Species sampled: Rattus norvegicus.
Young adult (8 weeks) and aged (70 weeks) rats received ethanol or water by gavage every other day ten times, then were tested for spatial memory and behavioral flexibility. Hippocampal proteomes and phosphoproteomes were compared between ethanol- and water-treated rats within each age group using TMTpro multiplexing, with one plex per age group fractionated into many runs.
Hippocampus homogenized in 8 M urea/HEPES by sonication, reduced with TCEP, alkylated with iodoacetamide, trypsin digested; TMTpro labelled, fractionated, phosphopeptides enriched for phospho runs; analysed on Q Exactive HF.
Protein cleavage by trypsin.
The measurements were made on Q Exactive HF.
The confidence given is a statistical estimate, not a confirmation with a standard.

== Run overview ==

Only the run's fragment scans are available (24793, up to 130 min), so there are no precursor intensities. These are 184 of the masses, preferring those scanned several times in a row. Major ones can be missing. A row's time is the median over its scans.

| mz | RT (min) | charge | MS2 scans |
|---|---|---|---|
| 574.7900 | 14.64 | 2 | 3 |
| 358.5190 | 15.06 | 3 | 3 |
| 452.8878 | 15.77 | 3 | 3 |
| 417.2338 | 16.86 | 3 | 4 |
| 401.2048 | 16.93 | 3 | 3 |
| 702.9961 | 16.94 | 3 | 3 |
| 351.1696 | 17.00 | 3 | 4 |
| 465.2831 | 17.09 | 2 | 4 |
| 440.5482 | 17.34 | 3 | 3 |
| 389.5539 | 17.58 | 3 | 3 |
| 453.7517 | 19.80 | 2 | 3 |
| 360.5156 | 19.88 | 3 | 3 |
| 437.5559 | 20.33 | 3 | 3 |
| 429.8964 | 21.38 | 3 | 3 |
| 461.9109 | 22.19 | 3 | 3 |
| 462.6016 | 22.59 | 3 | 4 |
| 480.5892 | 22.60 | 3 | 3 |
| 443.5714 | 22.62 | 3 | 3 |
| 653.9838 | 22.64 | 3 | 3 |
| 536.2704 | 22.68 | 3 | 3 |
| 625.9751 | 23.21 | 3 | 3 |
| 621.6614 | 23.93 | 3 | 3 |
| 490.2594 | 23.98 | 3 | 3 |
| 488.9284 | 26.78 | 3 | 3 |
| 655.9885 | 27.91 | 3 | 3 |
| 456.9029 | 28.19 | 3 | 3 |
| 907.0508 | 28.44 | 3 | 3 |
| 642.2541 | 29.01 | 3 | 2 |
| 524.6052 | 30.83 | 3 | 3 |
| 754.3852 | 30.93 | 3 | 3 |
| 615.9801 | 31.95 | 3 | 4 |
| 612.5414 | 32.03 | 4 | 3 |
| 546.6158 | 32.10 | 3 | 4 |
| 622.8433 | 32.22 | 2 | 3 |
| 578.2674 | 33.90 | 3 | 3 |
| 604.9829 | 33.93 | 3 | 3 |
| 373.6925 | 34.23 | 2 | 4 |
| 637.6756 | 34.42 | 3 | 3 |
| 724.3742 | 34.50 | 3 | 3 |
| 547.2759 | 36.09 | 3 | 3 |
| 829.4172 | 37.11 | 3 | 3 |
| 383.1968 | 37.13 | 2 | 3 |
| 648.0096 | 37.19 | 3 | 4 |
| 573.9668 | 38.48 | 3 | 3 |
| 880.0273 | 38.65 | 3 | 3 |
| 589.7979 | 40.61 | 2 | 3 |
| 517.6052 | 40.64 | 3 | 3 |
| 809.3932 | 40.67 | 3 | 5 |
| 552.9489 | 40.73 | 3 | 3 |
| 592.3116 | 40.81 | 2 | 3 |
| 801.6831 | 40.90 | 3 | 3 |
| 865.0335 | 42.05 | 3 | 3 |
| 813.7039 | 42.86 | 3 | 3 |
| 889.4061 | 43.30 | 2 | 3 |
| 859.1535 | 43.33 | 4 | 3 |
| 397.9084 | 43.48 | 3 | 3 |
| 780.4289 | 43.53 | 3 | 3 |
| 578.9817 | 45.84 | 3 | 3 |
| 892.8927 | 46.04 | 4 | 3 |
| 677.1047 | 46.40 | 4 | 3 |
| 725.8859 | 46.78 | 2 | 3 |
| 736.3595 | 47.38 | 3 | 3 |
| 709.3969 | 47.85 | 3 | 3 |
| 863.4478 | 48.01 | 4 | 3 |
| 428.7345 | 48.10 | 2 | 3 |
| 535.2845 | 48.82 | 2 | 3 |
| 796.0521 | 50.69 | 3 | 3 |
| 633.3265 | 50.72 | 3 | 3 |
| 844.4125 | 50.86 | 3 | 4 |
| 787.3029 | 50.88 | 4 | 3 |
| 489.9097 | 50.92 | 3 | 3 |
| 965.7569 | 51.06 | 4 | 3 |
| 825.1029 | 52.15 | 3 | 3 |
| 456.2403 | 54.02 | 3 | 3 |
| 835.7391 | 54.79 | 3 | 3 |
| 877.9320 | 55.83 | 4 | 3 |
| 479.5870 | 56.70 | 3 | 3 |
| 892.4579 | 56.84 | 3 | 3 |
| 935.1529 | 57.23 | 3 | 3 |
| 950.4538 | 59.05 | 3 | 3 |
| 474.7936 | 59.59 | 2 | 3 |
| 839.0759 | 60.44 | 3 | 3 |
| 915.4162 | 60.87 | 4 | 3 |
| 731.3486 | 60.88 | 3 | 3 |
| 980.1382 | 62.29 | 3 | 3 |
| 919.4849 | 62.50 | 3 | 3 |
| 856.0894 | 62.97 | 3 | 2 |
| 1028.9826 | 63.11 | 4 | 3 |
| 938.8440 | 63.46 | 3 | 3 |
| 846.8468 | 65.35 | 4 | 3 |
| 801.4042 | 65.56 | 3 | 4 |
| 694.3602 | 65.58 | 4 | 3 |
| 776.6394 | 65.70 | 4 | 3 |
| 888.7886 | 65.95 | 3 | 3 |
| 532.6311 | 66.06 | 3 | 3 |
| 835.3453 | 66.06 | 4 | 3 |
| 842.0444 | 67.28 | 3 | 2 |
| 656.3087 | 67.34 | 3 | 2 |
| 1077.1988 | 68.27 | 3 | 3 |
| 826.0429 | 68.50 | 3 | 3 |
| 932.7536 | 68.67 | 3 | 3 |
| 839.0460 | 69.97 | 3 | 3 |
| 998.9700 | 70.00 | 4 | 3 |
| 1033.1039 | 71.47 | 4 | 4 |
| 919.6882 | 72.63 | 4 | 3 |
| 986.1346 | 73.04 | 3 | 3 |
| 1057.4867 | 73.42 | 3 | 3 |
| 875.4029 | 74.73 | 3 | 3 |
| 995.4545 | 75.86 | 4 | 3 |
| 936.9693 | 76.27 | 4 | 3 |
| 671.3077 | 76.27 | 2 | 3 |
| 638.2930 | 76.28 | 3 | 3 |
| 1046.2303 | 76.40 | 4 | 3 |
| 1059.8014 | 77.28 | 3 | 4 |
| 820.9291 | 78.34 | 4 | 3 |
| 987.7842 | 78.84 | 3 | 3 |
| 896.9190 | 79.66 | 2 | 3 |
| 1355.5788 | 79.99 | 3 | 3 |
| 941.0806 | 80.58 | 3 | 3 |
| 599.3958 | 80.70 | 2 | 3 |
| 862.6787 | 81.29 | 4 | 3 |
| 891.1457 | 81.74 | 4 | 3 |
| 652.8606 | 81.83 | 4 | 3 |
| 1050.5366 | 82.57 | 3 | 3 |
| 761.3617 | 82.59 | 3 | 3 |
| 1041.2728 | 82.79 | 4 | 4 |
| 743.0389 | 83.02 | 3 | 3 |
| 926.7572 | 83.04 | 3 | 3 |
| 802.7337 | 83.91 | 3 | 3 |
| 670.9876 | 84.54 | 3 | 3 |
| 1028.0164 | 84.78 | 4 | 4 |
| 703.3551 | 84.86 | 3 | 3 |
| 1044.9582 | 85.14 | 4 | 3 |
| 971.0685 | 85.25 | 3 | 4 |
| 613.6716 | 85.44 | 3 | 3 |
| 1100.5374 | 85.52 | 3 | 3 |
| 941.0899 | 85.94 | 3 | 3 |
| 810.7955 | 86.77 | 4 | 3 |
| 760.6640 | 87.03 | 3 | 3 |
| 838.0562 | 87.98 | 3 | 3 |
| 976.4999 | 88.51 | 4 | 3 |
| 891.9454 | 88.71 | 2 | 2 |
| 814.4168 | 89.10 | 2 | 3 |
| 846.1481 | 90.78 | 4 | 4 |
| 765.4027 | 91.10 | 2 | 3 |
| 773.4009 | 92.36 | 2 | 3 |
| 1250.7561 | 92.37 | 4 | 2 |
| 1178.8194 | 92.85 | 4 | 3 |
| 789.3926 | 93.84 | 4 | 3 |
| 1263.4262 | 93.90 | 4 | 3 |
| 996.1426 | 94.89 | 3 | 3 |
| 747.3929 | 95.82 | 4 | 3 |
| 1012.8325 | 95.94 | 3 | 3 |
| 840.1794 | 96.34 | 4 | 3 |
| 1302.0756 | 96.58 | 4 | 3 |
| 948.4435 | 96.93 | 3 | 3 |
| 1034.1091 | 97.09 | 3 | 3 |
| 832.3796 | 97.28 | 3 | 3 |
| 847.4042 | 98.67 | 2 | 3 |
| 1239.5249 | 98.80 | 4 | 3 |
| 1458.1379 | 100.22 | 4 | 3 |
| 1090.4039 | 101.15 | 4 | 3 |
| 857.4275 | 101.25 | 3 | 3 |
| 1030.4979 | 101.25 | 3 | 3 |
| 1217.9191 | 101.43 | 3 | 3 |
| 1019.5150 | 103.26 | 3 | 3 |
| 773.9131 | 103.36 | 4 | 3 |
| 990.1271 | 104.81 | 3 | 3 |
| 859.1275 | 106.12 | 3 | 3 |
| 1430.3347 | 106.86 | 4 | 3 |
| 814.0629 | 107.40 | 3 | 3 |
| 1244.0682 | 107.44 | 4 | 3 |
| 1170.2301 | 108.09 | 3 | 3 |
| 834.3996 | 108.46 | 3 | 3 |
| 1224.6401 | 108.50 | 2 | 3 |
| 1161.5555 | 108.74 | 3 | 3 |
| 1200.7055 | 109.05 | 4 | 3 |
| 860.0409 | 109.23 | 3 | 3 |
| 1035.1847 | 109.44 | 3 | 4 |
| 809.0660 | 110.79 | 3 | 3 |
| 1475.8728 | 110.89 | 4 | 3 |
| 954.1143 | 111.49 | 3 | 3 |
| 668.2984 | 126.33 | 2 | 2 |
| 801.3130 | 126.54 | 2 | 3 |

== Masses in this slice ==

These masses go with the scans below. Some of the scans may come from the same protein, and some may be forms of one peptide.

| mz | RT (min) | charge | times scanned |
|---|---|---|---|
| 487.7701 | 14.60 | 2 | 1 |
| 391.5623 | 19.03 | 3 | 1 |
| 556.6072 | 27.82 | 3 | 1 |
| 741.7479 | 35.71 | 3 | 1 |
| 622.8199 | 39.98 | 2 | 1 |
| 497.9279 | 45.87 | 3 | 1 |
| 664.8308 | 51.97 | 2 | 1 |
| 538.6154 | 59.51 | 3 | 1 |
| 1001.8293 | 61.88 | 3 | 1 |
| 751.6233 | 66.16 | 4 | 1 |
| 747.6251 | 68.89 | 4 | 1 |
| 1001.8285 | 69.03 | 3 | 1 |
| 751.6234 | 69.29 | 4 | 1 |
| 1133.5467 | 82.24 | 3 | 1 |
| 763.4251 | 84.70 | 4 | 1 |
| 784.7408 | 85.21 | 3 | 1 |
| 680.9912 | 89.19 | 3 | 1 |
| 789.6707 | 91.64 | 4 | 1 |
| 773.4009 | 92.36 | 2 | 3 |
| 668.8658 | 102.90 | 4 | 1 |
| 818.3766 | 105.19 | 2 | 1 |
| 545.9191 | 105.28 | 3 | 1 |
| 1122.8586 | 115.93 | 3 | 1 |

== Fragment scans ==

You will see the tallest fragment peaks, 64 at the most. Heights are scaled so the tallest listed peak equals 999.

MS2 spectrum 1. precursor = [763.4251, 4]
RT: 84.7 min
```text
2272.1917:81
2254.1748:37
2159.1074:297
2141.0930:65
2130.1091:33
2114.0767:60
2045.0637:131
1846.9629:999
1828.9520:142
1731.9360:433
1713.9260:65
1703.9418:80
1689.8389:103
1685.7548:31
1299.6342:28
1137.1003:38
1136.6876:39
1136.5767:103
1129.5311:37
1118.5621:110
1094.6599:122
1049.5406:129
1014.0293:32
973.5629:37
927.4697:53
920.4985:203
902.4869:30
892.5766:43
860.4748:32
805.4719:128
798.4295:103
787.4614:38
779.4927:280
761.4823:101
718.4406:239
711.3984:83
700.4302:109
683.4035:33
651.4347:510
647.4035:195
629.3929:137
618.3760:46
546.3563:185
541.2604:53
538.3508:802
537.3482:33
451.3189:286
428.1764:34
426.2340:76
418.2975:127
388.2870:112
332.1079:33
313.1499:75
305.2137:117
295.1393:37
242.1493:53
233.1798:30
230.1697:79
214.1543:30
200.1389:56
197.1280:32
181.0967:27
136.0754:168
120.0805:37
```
Peak annotations: {"y1 +K[TMTpro]": 451.3189, "y2 +S": 538.3508, "y3 +L": 651.4347, "y4 +Q": 779.4927, "y5 +I": 892.5766, "b1 +[TMTpro]-L": 418.2975, "b2 +Q": 546.3563, "b3 +T": 647.4035, "b4 +A": 718.4406, "b5 +S": 805.4719, "b6 +D": 920.4985, "b7 +E": 1049.5406, "b8 +S": 1136.5767, "b9 +Y": 1299.6342, "b10 +K[TMTpro]": 1731.9360, "b11 +D": 1846.9629, "b13 +PT": 2045.0637, "b14 +N": 2159.1074, "b15 +I": 2272.1917, "y4-H2O": 761.4823, "b3-H2O": 629.3929, "b4-H2O": 700.4302, "b5-H2O": 787.4614, "b6-H2O": 902.4869, "b8-H2O": 1118.5621, "b10-H2O": 1713.9260, "b11-H2O": 1828.9520, "b13-H2O^2+": 1014.0293, "b14-H2O": 2141.0930, "b15-H2O": 2254.1748, "a10": 1703.9418, "internal IQ-CO": 214.1543, "internal IQ": 242.1493, "internal PTN-H2O": 295.1393, "internal PTN": 313.1499, "internal SDE": 332.1079, "internal PTNI": 426.2340, "internal DPTN": 428.1764, "internal SYK[TMTpro]": 683.4035, "internal YK[TMTpro]D": 711.3984, "internal SYK[TMTpro]D": 798.4295, "immonium Y": 136.0754, "whole tag": 305.2137}
Best match: [TMTpro]-LQTASDESYK[TMTpro]DPTNIQLSK[TMTpro]
Certainty: almost certain

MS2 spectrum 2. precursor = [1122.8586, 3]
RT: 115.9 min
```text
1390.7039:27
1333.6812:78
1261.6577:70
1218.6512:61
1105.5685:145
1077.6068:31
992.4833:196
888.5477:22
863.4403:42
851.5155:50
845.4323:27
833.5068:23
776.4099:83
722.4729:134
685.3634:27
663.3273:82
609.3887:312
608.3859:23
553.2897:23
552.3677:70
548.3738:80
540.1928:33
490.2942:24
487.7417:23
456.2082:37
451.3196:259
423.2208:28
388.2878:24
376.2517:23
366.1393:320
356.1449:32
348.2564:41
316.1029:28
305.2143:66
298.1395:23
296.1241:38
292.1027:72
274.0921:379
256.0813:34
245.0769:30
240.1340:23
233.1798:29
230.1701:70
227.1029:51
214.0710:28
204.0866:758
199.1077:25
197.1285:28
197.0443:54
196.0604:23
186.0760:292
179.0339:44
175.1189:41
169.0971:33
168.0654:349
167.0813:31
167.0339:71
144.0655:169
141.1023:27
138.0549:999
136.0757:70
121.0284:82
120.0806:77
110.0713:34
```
Peak annotations: {"y1 +K[TMTpro]": 451.3196, "y2 +T": 552.3677, "y3 +G": 609.3887, "y4 +L": 722.4729, "y5 +E": 851.5155, "y7 +PE": 1077.6068, "b3 +[TMTpro]-NED": 663.3273, "b4 +L": 776.4099, "b5 +S": 863.4403, "b6 +E": 992.4833, "b7 +L": 1105.5685, "b8 +L": 1218.6512, "b9 +N[Deamidated]": 1333.6812, "b10 +G": 1390.7039, "y5-H2O": 833.5068, "y9-H3PO4": 1261.6577, "b5-H2O": 845.4323, "internal PEE": 356.1449, "whole tag": 305.2143}
Best match: [TMTpro]-NEDLSELLN[Deamidated]GMDEELDS[Phospho]PEELGTK[TMTpro]
Certainty: highly likely

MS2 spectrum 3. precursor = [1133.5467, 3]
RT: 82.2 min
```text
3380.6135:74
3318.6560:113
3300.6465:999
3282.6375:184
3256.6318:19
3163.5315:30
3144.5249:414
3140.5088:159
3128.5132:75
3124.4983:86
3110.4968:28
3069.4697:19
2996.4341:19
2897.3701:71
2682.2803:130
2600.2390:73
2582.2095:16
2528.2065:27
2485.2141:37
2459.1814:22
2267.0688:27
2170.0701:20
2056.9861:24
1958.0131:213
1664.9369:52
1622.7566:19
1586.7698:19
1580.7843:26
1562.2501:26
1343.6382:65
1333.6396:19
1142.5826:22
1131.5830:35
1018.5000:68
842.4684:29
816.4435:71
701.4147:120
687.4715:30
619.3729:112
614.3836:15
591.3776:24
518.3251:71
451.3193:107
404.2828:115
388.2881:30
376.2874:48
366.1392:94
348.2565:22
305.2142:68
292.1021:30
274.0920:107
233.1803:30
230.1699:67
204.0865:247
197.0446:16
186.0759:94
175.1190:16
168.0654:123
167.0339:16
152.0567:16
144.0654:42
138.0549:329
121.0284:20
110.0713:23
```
Peak annotations: {"y1 +K[TMTpro]": 451.3193, "y2 +Y": 614.3836, "y3 +S": 701.4147, "y4 +D": 816.4435, "y6 +SD": 1018.5000, "y7 +L": 1131.5830, "y15": 1958.0131, "y19": 2459.1814, "b1 +[TMTpro]-V": 404.2828, "b2 +N": 518.3251, "b3 +T": 619.3729, "y20-H3PO4": 2528.2065, "y22-H3PO4": 2682.2803, "y24-H3PO4": 2897.3701, "b6-H3PO4": 842.4684, "b10-H3PO4": 1343.6382, "b12-H3PO4": 1586.7698, "b17-H3PO4": 2056.9861, "b18-H3PO4": 2170.0701, "b21-H3PO4": 2485.2141, "b22-H3PO4": 2600.2390, "a1": 376.2874, "a3": 591.3776, "whole tag": 305.2142}
Best match: [TMTpro]-VNTPGS[Phospho]QEEDSRPSSAQLLSDDSYK[TMTpro]
Certainty: highly likely

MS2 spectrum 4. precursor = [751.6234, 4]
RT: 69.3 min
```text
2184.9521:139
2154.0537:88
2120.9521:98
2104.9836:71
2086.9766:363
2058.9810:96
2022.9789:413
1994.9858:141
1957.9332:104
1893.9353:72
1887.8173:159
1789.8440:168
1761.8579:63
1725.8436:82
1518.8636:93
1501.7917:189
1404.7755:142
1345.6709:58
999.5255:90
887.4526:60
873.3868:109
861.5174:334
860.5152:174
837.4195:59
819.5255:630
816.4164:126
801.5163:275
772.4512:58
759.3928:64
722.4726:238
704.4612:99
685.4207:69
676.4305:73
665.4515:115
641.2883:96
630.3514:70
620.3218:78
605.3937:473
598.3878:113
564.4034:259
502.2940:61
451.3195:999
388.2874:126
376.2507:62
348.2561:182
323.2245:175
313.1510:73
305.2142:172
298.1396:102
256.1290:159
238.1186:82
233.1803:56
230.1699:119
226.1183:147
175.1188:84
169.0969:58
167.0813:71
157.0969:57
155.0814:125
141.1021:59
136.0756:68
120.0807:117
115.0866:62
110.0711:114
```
Peak annotations: {"y1 +K[TMTpro]": 451.3195, "y2 +L": 564.4034, "y3 +T": 665.4515, "y4 +G": 722.4726, "y5 +P": 819.5255, "y20^3+": 759.3928, "b1 +[TMTpro]-A": 376.2507, "b16": 1887.8173, "b19 +PAE": 2184.9521, "y4-H2O": 704.4612, "y5-H2O": 801.5163, "b3-H3PO4": 502.2940, "b4-H3PO4": 630.3514, "b6-H3PO4": 816.4164, "b7-H3PO4": 887.4526, "b16-H3PO4": 1789.8440, "b18-H3PO4": 1957.9332, "b19-H3PO4": 2086.9766, "b19-CH4SO": 2120.9521, "a1": 348.2561, "internal PA-CO": 141.1021, "internal PG": 155.0814, "internal PA": 169.0969, "internal PGT-H2O": 238.1186, "internal PGT": 256.1290, "internal PAE": 298.1396, "whole tag": 305.2142}
Best match: [TMTpro]-AGS[Phospho]QEGASM[Oxidation]EGSRPAAPAEPGTLK[TMTpro]
Certainty: almost certain

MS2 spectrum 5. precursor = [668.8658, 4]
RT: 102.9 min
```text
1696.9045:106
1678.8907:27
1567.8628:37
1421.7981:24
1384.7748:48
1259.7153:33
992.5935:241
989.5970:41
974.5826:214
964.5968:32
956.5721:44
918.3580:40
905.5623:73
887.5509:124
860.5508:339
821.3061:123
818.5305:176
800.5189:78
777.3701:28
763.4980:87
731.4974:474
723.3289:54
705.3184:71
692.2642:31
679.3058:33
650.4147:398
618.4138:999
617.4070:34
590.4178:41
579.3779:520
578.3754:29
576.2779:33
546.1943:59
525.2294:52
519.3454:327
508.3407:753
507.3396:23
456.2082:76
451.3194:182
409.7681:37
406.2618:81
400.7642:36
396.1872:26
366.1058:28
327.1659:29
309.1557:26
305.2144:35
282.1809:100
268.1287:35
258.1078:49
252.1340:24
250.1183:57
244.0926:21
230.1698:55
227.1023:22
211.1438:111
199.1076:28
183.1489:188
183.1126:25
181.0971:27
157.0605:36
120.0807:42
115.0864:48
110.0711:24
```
Peak annotations: {"y1 +K[TMTpro]": 451.3194, "y2 +G": 508.3407, "y3 +A": 579.3779, "y4 +A": 650.4147, "y5 +L": 763.4980, "y6 +P": 860.5508, "y7 +E": 989.5970, "b1 +[TMTpro]-T": 406.2618, "b2 +L": 519.3454, "b3 +V": 618.4138, "b4 +L": 731.4974, "b5 +S": 818.5305, "b6 +S": 905.5623, "b7 +S": 992.5935, "y11-H3PO4": 1384.7748, "b5-H2O": 800.5189, "b6-H2O": 887.5509, "b7-H2O": 974.5826, "b10-H3PO4": 1259.7153, "a3": 590.4178, "a7": 964.5968, "internal PT-H2O": 181.0971, "internal PL-CO": 183.1489, "internal PT": 199.1076, "internal PL": 211.1438, "internal EP": 227.1023, "internal QE": 258.1078, "internal PLA": 282.1809, "internal PTQ-H2O": 309.1557, "internal PTQ": 327.1659, "internal PTS[Phospho]": 366.1058, "internal PTQE": 456.2082, "internal PTS[Phospho]PTQ": 692.2642, "whole tag": 305.2144}
Best match: [TMTpro]-TLVLSSSPTS[Phospho]PTQEPLAAGK[TMTpro]
Certainty: highly likely
Close rivals: [TMTpro]-TLVLSSSPTSPT[Phospho]QEPLAAGK[TMTpro] [less likely]

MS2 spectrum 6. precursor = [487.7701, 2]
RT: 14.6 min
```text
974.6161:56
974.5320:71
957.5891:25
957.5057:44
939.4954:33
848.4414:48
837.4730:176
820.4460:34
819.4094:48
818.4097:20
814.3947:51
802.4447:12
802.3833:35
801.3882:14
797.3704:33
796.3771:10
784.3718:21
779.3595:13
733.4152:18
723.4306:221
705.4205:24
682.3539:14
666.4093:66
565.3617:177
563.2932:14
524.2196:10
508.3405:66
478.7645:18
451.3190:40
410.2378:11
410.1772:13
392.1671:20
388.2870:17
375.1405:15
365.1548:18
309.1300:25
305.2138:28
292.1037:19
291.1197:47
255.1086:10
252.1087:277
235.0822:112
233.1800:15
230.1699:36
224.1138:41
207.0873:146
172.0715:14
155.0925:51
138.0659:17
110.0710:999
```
Peak annotations: {"y1 +K[TMTpro]": 451.3190, "y2 +G": 508.3405, "y3 +G": 565.3617, "y4 +T": 666.4093, "y5 +G": 723.4306, "y6 +N": 837.4730, "b2 +HN": 252.1087, "b3 +G": 309.1300, "b4 +T": 410.1772, "b6 +GG": 524.2196, "y5-H2O": 705.4205, "y6-NH3": 820.4460, "y6-H2O^2+": 410.2378, "b2-NH3": 235.0822, "b3-H2O": 291.1197, "b3-NH3": 292.1037, "b4-H2O": 392.1671, "a2": 224.1138, "prec-H2O^2+": 478.7645, "prec": 974.5320, "internal NG": 172.0715, "immonium H": 110.0710, "whole tag": 305.2138}
Best match: HNGTGGK[TMTpro]
Certainty: almost certain

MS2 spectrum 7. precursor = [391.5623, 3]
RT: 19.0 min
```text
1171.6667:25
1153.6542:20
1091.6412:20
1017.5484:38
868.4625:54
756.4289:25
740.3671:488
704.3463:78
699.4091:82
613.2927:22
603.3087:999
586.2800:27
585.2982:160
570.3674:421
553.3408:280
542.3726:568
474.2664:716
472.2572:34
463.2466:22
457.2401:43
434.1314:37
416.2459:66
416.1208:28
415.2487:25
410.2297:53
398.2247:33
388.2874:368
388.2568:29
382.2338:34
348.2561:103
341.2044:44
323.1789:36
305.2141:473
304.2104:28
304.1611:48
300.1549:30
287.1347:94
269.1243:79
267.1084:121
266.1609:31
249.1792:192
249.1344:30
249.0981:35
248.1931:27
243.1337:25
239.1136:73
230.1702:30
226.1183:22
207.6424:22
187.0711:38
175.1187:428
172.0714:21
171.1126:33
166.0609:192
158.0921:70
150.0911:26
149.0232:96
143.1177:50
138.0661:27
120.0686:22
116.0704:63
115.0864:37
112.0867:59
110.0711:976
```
Peak annotations: {"y1 +R": 175.1187, "y2 +E": 304.1611, "y4 +GL": 474.2664, "y5 +E": 603.3087, "y6 +H": 740.3671, "b2 +K[TMTpro]H": 570.3674, "b3 +E": 699.4091, "b4 +G": 756.4289, "y1-NH3": 158.0921, "y2-NH3": 287.1347, "y4-NH3": 457.2401, "y5-H2O": 585.2982, "y5-NH3": 586.2800, "b2-NH3": 553.3408, "b3-H2O^2+": 341.2044, "a2": 542.3726, "internal GL-CO": 143.1177, "internal GL": 171.1126, "internal EG": 187.0711, "internal HE-CO": 239.1136, "internal LE": 243.1337, "internal HE-H2O": 249.0981, "internal HE": 267.1084, "internal EGL": 300.1549, "immonium H": 110.0711, "immonium R-NH3": 112.0867, "whole tag": 305.2141}
Best match: K[TMTpro]HEGLER
Certainty: highly likely

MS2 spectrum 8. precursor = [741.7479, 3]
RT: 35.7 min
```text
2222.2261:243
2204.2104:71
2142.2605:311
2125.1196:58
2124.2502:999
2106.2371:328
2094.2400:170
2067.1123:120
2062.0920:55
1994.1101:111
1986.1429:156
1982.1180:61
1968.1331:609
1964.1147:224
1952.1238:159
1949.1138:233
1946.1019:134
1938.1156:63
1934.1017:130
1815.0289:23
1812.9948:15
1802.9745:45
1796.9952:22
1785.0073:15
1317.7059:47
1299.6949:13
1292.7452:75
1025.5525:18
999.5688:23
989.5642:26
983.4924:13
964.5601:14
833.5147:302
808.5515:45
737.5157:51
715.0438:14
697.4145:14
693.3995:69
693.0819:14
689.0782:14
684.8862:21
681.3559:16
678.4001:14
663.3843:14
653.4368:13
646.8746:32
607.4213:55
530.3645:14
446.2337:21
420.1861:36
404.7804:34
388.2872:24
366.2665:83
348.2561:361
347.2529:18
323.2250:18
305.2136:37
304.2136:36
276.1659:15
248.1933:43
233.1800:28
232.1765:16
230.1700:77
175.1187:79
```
Peak annotations: {"y1 +R": 175.1187, "y2 +K[TMTpro]": 607.4213, "y2^2+": 304.2136, "y4 +PE": 833.5147, "b1 +[TMTpro]-K[TMTpro]": 737.5157, "b2 +A": 808.5515, "b2^2+": 404.7804, "y5-NH3": 983.4924, "y6-H3PO4": 989.5642, "y10-H3PO4": 1317.7059, "b8-H3PO4": 1292.7452, "b8-H3PO4^2+": 646.8746, "whole tag": 305.2136}
Best match: [TMTpro]-K[TMTpro]APSGSSS[Phospho]PEK[TMTpro]R
Certainty: more likely than not
Close rivals: [TMTpro]-K[TMTpro]APSGSS[Phospho]SPEK[TMTpro]R [less likely]

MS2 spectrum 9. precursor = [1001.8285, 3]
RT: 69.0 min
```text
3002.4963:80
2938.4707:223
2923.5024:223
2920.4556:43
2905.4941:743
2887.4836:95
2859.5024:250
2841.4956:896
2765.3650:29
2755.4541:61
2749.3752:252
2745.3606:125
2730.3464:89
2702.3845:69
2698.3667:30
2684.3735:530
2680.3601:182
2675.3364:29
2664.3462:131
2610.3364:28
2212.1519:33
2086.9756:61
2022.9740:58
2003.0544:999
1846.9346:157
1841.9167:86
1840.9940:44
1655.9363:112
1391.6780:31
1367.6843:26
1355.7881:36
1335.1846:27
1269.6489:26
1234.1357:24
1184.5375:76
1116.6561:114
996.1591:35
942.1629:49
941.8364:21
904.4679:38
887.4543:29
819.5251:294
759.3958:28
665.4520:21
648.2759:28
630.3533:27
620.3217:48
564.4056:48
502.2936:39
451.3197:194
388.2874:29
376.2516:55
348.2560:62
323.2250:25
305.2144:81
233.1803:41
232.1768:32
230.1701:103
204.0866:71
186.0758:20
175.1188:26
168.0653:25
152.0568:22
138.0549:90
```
Same neutral mass as scan 4, in a different charge state and at about the same time. Shared peaks include scan 4's b1, y1, y2, y3 and y5.
Peak annotations: {"y1 +K[TMTpro]": 451.3197, "y2 +L": 564.4056, "y3 +T": 665.4520, "y5 +PG": 819.5251, "y8 +PAE": 1116.6561, "y11 +PAA": 1355.7881, "y14 +GSR": 1655.9363, "b1 +[TMTpro]-A": 376.2516, "y20-CH4SO": 2212.1519, "b3-H3PO4": 502.2936, "b4-H3PO4": 630.3533, "b5-H3PO4": 759.3958, "b7-H3PO4": 887.4543, "b19-H3PO4": 2086.9756, "a1": 348.2560, "prec-NH3^3+": 996.1591, "whole tag": 305.2144}
Best match: [TMTpro]-AGS[Phospho]QEGASM[Oxidation]EGSRPAAPAEPGTLK[TMTpro]
Certainty: almost certain

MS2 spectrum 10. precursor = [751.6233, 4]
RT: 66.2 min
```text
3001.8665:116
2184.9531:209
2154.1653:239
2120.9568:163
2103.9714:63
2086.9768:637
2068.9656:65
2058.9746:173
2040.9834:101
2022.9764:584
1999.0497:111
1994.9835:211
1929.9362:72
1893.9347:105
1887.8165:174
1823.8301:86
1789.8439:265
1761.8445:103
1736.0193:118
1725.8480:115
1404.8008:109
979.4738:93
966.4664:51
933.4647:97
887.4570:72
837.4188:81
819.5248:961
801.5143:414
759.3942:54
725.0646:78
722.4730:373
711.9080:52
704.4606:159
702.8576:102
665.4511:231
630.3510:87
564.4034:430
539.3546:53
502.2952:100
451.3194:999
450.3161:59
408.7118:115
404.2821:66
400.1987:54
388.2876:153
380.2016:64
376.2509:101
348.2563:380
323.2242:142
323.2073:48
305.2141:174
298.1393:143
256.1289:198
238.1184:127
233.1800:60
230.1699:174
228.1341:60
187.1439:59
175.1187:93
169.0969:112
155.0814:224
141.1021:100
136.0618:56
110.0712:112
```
The same precursor as scan 4, but 3 min earlier. The peaks in common include that scan's b16, b19, y1, y2, y3, y4, y5 and y20^3+.
Peak annotations: {"y1 +K[TMTpro]": 451.3194, "y2 +L": 564.4034, "y3 +T": 665.4511, "y4 +G": 722.4730, "y5 +P": 819.5248, "y20^3+": 759.3942, "b1 +[TMTpro]-A": 376.2509, "b16": 1887.8165, "b19 +PAE": 2184.9531, "y4-H2O": 704.4606, "y5-H2O": 801.5143, "b3-H3PO4": 502.2952, "b4-H3PO4": 630.3510, "b7-H3PO4": 887.4570, "b16-H3PO4": 1789.8439, "b16-CH4SO": 1823.8301, "b18-H3PO4^2+": 979.4738, "b19-H3PO4": 2086.9768, "b19-CH4SO": 2120.9568, "a1": 348.2563, "internal PA-CO": 141.1021, "internal PG": 155.0814, "internal PA": 169.0969, "internal PGT-H2O": 238.1184, "internal PGT": 256.1289, "internal PAE": 298.1393, "whole tag": 305.2141}
Best match: [TMTpro]-AGS[Phospho]QEGASM[Oxidation]EGSRPAAPAEPGTLK[TMTpro]
Certainty: highly likely

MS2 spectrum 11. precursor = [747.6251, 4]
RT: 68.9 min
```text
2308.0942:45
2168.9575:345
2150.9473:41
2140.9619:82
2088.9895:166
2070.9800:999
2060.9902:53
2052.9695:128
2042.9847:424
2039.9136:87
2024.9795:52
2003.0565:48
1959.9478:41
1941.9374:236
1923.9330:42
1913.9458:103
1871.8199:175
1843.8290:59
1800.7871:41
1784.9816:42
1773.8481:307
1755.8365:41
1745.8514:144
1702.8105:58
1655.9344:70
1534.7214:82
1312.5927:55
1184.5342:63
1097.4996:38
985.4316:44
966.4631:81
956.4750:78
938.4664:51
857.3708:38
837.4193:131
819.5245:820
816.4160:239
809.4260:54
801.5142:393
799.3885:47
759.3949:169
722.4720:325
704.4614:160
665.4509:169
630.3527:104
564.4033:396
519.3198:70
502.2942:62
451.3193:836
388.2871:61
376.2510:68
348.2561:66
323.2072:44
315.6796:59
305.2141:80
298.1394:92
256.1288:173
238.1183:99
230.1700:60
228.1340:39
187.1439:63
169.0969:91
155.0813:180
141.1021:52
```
Against scan 9, this peptide measures about 15.99 Da lighter. Recurring here: scan 9's b1, y1, y2, y3, y5 and y14.
Peak annotations: {"y1 +K[TMTpro]": 451.3193, "y2 +L": 564.4033, "y3 +T": 665.4509, "y4 +G": 722.4720, "y5 +P": 819.5245, "y14": 1655.9344, "y15 +E": 1784.9816, "y17 +SM": 2003.0565, "b1 +[TMTpro]-A": 376.2510, "b5": 857.3708, "b7 +GA": 985.4316, "b15": 1800.7871, "b16 +A": 1871.8199, "b18 +PA": 2039.9136, "b19 +E": 2168.9575, "y4-H2O": 704.4614, "y5-H2O": 801.5142, "b3-H3PO4": 502.2942, "b4-H3PO4": 630.3527, "b5-H3PO4": 759.3949, "b6-H3PO4": 816.4160, "b13-H3PO4": 1534.7214, "b15-H3PO4": 1702.8105, "b16-H3PO4": 1773.8481, "b18-H3PO4": 1941.9374, "b19-H3PO4": 2070.9800, "b19-H2O": 2150.9473, "a1": 348.2561, "a16": 1843.8290, "a19": 2140.9619, "internal PA-CO": 141.1021, "internal PG": 155.0813, "internal PA": 169.0969, "internal PGT-H2O": 238.1183, "internal PGT": 256.1288, "internal PAE": 298.1394, "whole tag": 305.2141}
Best match: [TMTpro]-AGS[Phospho]QEGASMEGSRPAAPAEPGTLK[TMTpro]
Certainty: almost certain

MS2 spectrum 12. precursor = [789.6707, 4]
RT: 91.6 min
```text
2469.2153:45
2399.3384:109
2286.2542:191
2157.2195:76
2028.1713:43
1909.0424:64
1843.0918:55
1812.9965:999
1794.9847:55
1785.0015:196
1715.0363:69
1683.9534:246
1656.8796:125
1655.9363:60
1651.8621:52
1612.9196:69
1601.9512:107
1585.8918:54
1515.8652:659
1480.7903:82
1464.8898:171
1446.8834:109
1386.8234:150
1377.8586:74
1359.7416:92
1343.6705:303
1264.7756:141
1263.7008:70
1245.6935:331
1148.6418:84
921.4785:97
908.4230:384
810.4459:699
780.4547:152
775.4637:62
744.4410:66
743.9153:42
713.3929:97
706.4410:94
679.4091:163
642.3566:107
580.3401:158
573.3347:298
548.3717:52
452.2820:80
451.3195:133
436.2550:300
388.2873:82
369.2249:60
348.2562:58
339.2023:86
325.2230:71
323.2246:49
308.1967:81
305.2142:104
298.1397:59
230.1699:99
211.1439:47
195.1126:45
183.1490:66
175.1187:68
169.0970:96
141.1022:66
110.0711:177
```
Peak annotations: {"y1 +R": 175.1187, "y5": 573.3347, "y8 +PAS[Phospho]": 908.4230, "y12": 1343.6705, "b1 +[TMTpro]-F": 452.2820, "b2 +Q": 580.3401, "b3 +V": 679.4091, "b4 +T": 780.4547, "b7 +SSK[TMTpro]": 1386.8234, "b8 +E": 1515.8652, "b9 +P": 1612.9196, "b10 +A": 1683.9534, "b11 +E": 1812.9965, "y6-H3PO4": 642.3566, "y7-H3PO4": 713.3929, "y8-H3PO4": 810.4459, "y11-H3PO4": 1148.6418, "y12-H3PO4": 1245.6935, "b11-H2O": 1794.9847, "a11": 1785.0015, "internal PA-CO": 141.1022, "internal PA": 169.0970, "internal PL-CO": 183.1490, "internal PP": 195.1126, "internal PL": 211.1439, "internal EPA": 298.1397, "internal PPL": 308.1967, "internal PLQ": 339.2023, "internal PPLQ": 436.2550, "whole tag": 305.2142}
Best match: [TMTpro]-FQVTSSK[TMTpro]EPAEPPLQPAS[Phospho]PTLSR
Certainty: almost certain

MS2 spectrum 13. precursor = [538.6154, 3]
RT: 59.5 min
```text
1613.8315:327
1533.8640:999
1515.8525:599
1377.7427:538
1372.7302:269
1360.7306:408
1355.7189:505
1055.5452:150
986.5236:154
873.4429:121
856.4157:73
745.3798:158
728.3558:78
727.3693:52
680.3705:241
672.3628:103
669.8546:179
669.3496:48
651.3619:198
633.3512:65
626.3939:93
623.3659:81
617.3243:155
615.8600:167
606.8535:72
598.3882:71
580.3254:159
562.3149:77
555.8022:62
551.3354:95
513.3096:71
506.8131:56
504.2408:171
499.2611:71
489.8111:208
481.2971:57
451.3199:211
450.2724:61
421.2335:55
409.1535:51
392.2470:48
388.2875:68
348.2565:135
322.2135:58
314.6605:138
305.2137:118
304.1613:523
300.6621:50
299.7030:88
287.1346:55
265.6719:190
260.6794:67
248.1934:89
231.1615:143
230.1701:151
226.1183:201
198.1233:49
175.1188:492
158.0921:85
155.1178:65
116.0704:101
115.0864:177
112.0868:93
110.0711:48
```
Peak annotations: {"y1 +R": 175.1188, "y2 +E": 304.1613, "y4 +AE": 504.2408, "y5 +L": 617.3243, "y6 +Q": 745.3798, "y7 +Q": 873.4429, "y8 +L": 986.5236, "b1^2+ +[TMTpro]-R": 231.1615, "b2^2+ +S[Phospho]": 314.6605, "b5^2+ +LQQ": 499.2611, "b6^2+ +L": 555.8022, "y1-NH3": 158.0921, "y2-NH3": 287.1346, "y6-H2O": 727.3693, "y6-NH3": 728.3558, "y7-NH3": 856.4157, "y9-H3PO4": 1055.5452, "b2-H3PO4^2+": 265.6719, "b3-H3PO4^2+": 322.2135, "b5-H3PO4^2+": 450.2724, "b6-H3PO4^2+": 506.8131, "b8-H3PO4^2+": 606.8535, "prec": 1613.8315, "immonium R-NH3": 112.0868, "whole tag": 305.2137}
Best match: [TMTpro]-RS[Phospho]LQQLAEER
Certainty: almost certain

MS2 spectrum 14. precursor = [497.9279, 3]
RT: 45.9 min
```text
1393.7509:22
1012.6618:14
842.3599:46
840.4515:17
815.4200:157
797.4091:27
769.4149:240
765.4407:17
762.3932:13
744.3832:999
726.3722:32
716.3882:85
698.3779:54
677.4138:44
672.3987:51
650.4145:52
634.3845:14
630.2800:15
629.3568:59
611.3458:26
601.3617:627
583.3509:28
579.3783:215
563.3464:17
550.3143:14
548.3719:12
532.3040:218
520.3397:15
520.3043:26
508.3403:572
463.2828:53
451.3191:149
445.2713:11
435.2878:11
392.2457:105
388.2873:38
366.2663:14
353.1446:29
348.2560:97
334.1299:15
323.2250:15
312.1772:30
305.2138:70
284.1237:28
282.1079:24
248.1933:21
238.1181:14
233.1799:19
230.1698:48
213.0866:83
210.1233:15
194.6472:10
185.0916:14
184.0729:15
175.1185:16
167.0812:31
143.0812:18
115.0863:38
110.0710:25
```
Peak annotations: {"y1 +K[TMTpro]": 451.3191, "y2 +G": 508.3403, "y3 +A": 579.3783, "y4 +A": 650.4145, "y5 +D": 765.4407, "b1 +[TMTpro]-S": 392.2457, "b2 +A": 463.2828, "b3 +S[Phospho]": 630.2800, "b5 +PD": 842.3599, "b2-H2O": 445.2713, "b3-H3PO4": 532.3040, "b4-H3PO4": 629.3568, "b5-H3PO4": 744.3832, "b6-H3PO4": 815.4200, "a2": 435.2878, "internal AA-CO": 115.0863, "internal AA": 143.0812, "internal PD-CO": 185.0916, "internal PD": 213.0866, "internal PDA": 284.1237, "whole tag": 305.2138}
Best match: [TMTpro]-SAS[Phospho]PDAAGK[TMTpro]
Certainty: almost certain

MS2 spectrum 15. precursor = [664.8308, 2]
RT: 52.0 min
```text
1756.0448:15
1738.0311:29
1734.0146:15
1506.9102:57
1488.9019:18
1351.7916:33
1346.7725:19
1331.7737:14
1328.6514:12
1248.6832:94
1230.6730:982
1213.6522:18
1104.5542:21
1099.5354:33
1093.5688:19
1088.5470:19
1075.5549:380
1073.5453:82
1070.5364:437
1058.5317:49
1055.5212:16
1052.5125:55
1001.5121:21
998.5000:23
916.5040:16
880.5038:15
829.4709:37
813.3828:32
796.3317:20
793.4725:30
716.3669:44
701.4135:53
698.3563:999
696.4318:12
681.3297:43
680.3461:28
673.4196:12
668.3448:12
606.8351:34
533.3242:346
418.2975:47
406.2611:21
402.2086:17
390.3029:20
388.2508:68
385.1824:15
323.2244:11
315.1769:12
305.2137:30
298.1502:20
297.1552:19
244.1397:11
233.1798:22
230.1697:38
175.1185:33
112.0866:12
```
Peak annotations: {"y1 +R": 175.1185, "y7": 796.3317, "b1 +[TMTpro]-L": 418.2975, "b2 +D": 533.3242, "b4 +PA": 701.4135, "b5 +Q": 829.4709, "b6 +S": 916.5040, "y2-H3PO4": 244.1397, "y3-H3PO4": 315.1769, "y4-H3PO4": 402.2086, "y7-H3PO4": 698.3563, "y8-H3PO4": 813.3828, "a1": 390.3029, "a4": 673.4196, "prec": 1328.6514, "internal PAQ": 297.1552, "immonium R-NH3": 112.0866, "whole tag": 305.2137}
Best match: [TMTpro]-LDPAQSAS[Phospho]R
Certainty: almost certain

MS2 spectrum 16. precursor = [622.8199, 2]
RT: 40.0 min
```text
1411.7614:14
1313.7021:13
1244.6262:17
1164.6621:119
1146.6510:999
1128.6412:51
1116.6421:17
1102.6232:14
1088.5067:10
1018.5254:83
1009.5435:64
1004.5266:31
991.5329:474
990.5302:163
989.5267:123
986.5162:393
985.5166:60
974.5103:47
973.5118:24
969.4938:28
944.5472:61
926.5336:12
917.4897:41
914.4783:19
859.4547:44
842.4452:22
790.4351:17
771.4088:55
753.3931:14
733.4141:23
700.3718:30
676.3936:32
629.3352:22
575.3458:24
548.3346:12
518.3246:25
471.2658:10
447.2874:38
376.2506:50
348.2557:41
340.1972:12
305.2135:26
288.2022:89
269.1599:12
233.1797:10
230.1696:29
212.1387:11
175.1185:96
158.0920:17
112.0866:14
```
Peak annotations: {"y1 +R": 175.1185, "y2 +L": 288.2022, "b1 +[TMTpro]-A": 376.2506, "b2 +A": 447.2874, "b3 +A": 518.3246, "b4 +G": 575.3458, "b5 +T": 676.3936, "b6 +G": 733.4141, "b7 +G": 790.4351, "y1-NH3": 158.0920, "y5-H3PO4": 471.2658, "y7-H3PO4": 629.3352, "y8-H3PO4": 700.3718, "y9-H3PO4": 771.4088, "b8-H3PO4": 859.4547, "a1": 348.2557, "prec": 1244.6262, "immonium R-NH3": 112.0866, "whole tag": 305.2135}
Best match: [TMTpro]-AAAGTGGS[Phospho]LR
Certainty: almost certain

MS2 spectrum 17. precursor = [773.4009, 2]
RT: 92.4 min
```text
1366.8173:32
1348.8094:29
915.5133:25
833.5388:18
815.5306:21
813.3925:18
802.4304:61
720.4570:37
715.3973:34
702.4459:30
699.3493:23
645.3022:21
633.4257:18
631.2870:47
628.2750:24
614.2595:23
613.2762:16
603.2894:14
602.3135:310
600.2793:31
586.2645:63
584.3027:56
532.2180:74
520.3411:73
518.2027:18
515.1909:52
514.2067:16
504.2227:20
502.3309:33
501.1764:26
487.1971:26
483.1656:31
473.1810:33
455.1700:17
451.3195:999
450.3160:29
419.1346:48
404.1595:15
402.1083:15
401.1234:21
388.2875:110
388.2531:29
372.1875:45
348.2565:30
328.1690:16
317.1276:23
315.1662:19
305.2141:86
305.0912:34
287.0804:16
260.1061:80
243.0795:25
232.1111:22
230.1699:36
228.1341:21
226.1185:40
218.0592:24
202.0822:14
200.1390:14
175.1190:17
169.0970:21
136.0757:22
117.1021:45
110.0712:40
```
Peak annotations: none
Best match: no peptide assigned

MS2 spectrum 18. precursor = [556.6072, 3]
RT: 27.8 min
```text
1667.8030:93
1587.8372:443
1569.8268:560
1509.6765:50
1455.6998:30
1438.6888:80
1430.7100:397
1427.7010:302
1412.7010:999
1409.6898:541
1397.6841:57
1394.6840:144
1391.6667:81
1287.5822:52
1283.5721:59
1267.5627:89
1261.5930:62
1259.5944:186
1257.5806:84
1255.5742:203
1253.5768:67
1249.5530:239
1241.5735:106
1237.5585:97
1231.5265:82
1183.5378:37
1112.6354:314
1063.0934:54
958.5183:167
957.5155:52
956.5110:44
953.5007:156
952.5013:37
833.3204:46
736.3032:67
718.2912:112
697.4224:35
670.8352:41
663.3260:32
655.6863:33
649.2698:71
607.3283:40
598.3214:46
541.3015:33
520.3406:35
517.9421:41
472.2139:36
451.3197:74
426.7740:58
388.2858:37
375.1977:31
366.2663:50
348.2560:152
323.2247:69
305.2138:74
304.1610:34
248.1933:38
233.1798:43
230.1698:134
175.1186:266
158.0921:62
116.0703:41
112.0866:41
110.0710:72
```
Peak annotations: {"y1 +R": 175.1186, "y2 +E": 304.1610, "y3 +A": 375.1977, "y5 +C[Carbamidomethyl]N": 649.2698, "b2^2+ +[TMTpro]-K[TMTpro]D": 426.7740, "y1-NH3": 158.0921, "y4-NH3": 472.2139, "y6-H3PO4": 718.2912, "y7-H3PO4": 833.3204, "b4-H3PO4^2+": 541.3015, "b5-H3PO4^2+": 598.3214, "prec": 1667.8030, "immonium R-NH3": 112.0866, "whole tag": 305.2138}
Best match: [TMTpro]-K[TMTpro]DS[Phospho]C[Carbamidomethyl]NAER
Certainty: highly likely

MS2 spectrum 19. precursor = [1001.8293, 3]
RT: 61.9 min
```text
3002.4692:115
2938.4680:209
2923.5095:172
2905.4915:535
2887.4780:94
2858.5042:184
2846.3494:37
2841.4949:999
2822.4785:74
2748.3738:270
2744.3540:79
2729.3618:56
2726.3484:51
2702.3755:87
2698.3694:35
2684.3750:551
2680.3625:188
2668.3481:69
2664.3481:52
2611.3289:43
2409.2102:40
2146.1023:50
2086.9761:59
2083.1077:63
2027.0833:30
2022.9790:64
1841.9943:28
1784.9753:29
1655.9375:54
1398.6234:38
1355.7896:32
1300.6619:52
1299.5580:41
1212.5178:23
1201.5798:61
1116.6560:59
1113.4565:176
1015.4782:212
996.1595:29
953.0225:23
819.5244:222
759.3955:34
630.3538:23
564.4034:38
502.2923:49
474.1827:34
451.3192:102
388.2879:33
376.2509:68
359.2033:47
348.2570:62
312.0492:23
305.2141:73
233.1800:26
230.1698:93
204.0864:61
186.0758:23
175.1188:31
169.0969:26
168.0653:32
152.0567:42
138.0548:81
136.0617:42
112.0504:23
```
Same neutral mass as scan 4, in a different charge state, but 7 min earlier. The peaks in common include scan 4's b1, y1, y2 and y5.
Peak annotations: {"y1 +K[TMTpro]": 451.3192, "y2 +L": 564.4034, "y5 +PGT": 819.5244, "y8 +PAE": 1116.6560, "y11 +PAA": 1355.7896, "y14 +GSR": 1655.9375, "y15 +E": 1784.9753, "b1 +[TMTpro]-A": 376.2509, "y19-CH4SO": 2083.1077, "b3-H3PO4": 502.2923, "b4-H3PO4": 630.3538, "b5-H3PO4": 759.3955, "b19-H3PO4": 2086.9761, "a1": 348.2570, "prec-NH3^3+": 996.1595, "whole tag": 305.2141}
Best match: [TMTpro]-AGS[Phospho]QEGASM[Oxidation]EGSRPAAPAEPGTLK[TMTpro]
Certainty: highly likely

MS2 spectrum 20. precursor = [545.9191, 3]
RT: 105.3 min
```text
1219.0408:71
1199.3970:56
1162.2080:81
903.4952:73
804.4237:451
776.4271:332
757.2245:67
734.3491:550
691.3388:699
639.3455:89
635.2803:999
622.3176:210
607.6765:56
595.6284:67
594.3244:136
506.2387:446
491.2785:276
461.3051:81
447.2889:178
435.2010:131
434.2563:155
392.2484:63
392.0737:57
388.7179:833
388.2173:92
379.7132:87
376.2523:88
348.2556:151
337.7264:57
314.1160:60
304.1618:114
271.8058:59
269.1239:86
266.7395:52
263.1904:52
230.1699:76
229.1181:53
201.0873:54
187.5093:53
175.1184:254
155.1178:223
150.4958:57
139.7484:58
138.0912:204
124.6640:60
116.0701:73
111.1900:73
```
Peak annotations: {"y1 +R": 175.1184, "y2 +E": 304.1618, "y3 +M": 435.2010, "y4 +A": 506.2387, "y5 +E": 635.2803, "y6 +V": 734.3491, "b1 +[TMTpro]-E": 434.2563, "b2 +G": 491.2785, "b3 +M": 622.3176, "b4-H3PO4": 691.3388, "b5-H3PO4": 804.4237, "b6-H3PO4": 903.4952, "a3": 594.3244, "internal EA": 201.0873, "internal VE": 229.1181}
Best match: [TMTpro]-EGMS[Phospho]IVEAMER
Certainty: almost certain

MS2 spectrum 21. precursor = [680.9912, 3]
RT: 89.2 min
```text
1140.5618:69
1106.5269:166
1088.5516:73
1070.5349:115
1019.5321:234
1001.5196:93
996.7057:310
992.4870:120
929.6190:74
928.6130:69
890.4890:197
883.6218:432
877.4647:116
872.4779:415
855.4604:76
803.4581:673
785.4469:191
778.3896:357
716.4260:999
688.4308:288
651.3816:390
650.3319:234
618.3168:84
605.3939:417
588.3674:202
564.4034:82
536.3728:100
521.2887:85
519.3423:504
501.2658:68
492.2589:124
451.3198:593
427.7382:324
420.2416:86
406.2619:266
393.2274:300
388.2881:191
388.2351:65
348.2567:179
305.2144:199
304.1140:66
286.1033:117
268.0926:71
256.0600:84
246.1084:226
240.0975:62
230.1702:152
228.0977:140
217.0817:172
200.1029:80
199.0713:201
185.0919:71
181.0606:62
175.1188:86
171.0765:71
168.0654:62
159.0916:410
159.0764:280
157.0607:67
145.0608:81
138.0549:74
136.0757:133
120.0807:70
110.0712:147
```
Peak annotations: {"y1 +K[TMTpro]": 451.3198, "y2 +S[Phospho]": 618.3168, "b1 +[TMTpro]-D": 420.2416, "b2 +T": 521.2887, "b3 +E": 650.3319, "b4 +Q": 778.3896, "b5 +V": 877.4647, "b6 +D": 992.4870, "b7 +N": 1106.5269, "y3-H3PO4": 651.3816, "immonium W": 159.0916, "whole tag": 305.2144}
Best match: [TMTpro]-DTEQVDNWMS[Phospho]K[TMTpro]
Certainty: almost certain

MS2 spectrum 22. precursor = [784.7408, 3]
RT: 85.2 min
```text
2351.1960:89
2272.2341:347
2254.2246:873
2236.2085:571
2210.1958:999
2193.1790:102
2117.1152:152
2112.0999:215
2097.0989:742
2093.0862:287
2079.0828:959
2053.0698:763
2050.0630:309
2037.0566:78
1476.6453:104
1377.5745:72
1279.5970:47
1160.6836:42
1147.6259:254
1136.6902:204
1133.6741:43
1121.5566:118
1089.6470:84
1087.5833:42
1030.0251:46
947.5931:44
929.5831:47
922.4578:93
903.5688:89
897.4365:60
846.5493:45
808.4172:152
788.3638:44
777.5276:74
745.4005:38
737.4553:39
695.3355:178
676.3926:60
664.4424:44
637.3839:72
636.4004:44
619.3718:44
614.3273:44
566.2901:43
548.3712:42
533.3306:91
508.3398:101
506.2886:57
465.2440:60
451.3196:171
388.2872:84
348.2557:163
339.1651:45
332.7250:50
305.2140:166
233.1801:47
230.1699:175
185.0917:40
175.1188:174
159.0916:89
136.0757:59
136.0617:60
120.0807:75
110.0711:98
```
Peak annotations: {"y1 +R": 175.1188, "y3 +GK[TMTpro]": 664.4424, "y3^2+": 332.7250, "y4 +L": 777.5276, "b1 +[TMTpro]-C[Carbamidomethyl]": 465.2440, "b2 +T": 566.2901, "b3 +E": 695.3355, "b4 +L": 808.4172, "b5 +N": 922.4578, "b7 +QA": 1121.5566, "y5-H3PO4": 846.5493, "y6-H3PO4": 947.5931, "y7-H3PO4": 1133.6741, "immonium W": 159.0916, "whole tag": 305.2140}
Best match: [TMTpro]-C[Carbamidomethyl]TELNQAWTS[Phospho]LGK[TMTpro]R
Certainty: highly likely

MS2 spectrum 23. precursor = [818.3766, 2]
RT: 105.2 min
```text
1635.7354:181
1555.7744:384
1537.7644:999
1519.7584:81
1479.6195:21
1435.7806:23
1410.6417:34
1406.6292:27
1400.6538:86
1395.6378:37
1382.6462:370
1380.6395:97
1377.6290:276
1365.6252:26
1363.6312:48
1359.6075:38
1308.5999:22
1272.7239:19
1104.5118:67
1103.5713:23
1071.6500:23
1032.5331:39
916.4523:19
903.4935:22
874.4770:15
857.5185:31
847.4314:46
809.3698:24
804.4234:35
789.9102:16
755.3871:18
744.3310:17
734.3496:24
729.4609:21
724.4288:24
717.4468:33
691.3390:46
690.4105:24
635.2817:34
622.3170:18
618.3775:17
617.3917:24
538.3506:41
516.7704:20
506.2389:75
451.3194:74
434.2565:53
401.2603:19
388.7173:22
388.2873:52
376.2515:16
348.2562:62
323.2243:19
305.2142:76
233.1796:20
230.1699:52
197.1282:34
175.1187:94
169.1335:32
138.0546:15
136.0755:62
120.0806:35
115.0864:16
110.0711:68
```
Same neutral mass as scan 20, at another charge and at about the same time. The peaks in common include that scan's b1, b3, y1, y4, y5 and y6.
Peak annotations: {"y1 +R": 175.1187, "y4 +AME": 506.2389, "y5 +E": 635.2817, "y6 +V": 734.3496, "y7 +I": 847.4314, "b1 +[TMTpro]-E": 434.2565, "b3 +GM": 622.3170, "y8-H3PO4": 916.4523, "y10-H3PO4": 1104.5118, "b4-H3PO4": 691.3390, "b5-H3PO4": 804.4234, "b6-H3PO4": 903.4935, "b7-H3PO4": 1032.5331, "b8-H3PO4": 1103.5713, "prec-H2O^2+": 809.3698, "prec": 1635.7354, "whole tag": 305.2142}
Best match: [TMTpro]-EGMS[Phospho]IVEAMER
Certainty: almost certain

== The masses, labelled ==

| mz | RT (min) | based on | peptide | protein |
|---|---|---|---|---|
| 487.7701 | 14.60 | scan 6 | HNGTGGK[TMTpro] | Ppia (or a close relative) |
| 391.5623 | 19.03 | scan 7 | K[TMTpro]HEGLER | Sptan1 |
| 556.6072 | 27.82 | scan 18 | [TMTpro]-K[TMTpro]DS[Phospho]C[Carbamidomethyl]NAER | Rab3ip |
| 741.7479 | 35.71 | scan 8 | [TMTpro]-K[TMTpro]APSGSSS[Phospho]PEK[TMTpro]R (site uncertain) | Ank3 |
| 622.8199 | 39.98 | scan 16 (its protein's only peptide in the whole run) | [TMTpro]-AAAGTGGS[Phospho]LR | Lzts2 (rests on one peptide) |
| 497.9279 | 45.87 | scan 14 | [TMTpro]-SAS[Phospho]PDAAGK[TMTpro] | Ank3 |
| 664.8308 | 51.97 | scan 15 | [TMTpro]-LDPAQSAS[Phospho]R | Sptan1 |
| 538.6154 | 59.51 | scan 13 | [TMTpro]-RS[Phospho]LQQLAEER | Sptan1 |
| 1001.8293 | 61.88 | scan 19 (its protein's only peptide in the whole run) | [TMTpro]-AGS[Phospho]QEGASM[Oxidation]EGSRPAAPAEPGTLK[TMTpro] | Hid1 (rests on one peptide) |
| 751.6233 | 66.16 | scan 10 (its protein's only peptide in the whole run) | [TMTpro]-AGS[Phospho]QEGASM[Oxidation]EGSRPAAPAEPGTLK[TMTpro] | Hid1 (rests on one peptide) |
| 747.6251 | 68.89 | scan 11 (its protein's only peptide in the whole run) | [TMTpro]-AGS[Phospho]QEGASMEGSRPAAPAEPGTLK[TMTpro] | Hid1 (rests on one peptide) |
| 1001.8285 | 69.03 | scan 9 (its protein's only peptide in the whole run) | [TMTpro]-AGS[Phospho]QEGASM[Oxidation]EGSRPAAPAEPGTLK[TMTpro] | Hid1 (rests on one peptide) |
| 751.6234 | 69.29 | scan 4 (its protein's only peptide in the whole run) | [TMTpro]-AGS[Phospho]QEGASM[Oxidation]EGSRPAAPAEPGTLK[TMTpro] | Hid1 (rests on one peptide) |
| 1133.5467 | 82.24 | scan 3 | [TMTpro]-VNTPGS[Phospho]QEEDSRPSSAQLLSDDSYK[TMTpro] | Ank3 |
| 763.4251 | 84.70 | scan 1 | [TMTpro]-LQTASDESYK[TMTpro]DPTNIQLSK[TMTpro] | a variant or close relative of Sptan1 |
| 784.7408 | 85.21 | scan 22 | [TMTpro]-C[Carbamidomethyl]TELNQAWTS[Phospho]LGK[TMTpro]R | Sptan1 |
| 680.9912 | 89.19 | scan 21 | [TMTpro]-DTEQVDNWMS[Phospho]K[TMTpro] | Sptan1 |
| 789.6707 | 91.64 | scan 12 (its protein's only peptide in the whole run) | [TMTpro]-FQVTSSK[TMTpro]EPAEPPLQPAS[Phospho]PTLSR | Wnk4 (rests on one peptide) |
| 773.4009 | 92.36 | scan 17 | unknown | - |
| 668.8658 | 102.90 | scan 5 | [TMTpro]-TLVLSSSPTS[Phospho]PTQEPLAAGK[TMTpro] (site uncertain) | Rab3ip |
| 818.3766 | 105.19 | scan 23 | [TMTpro]-EGMS[Phospho]IVEAMER | Ppia |
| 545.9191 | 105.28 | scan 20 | [TMTpro]-EGMS[Phospho]IVEAMER | Ppia |
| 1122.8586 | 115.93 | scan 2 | [TMTpro]-NEDLSELLN[Deamidated]GMDEELDS[Phospho]PEELGTK[TMTpro] | Ank3 |

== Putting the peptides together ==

- Scans 1, 7, 13, 15, 21 and 22: 6 peptides of Spectrin alpha chain, non-erythrocytic 1 (Sptan1, P16086) or of its close relatives.
- Scans 2, 3, 8 and 14: 4 peptides of Ankyrin 3 (Ank3, A0ABK0M8U1). These scans cover residues 571-579, 1058-1081, 2366-2390 and 2619-2630 of its 4292 residues.
- Scans 5 and 18: 2 peptides of Rab-3A-interacting protein (Rab3ip, Q62739). These scans cover residues 109-116 and 241-260 of its 460 residues.
- Scans 6, 20 and 23: 2 peptides of Peptidyl-prolyl cis-trans isomerase A (Ppia, P10111). These scans cover residues 70-76 and 134-144 of its 164 residues. 1 of the peptides could also come from a close relative.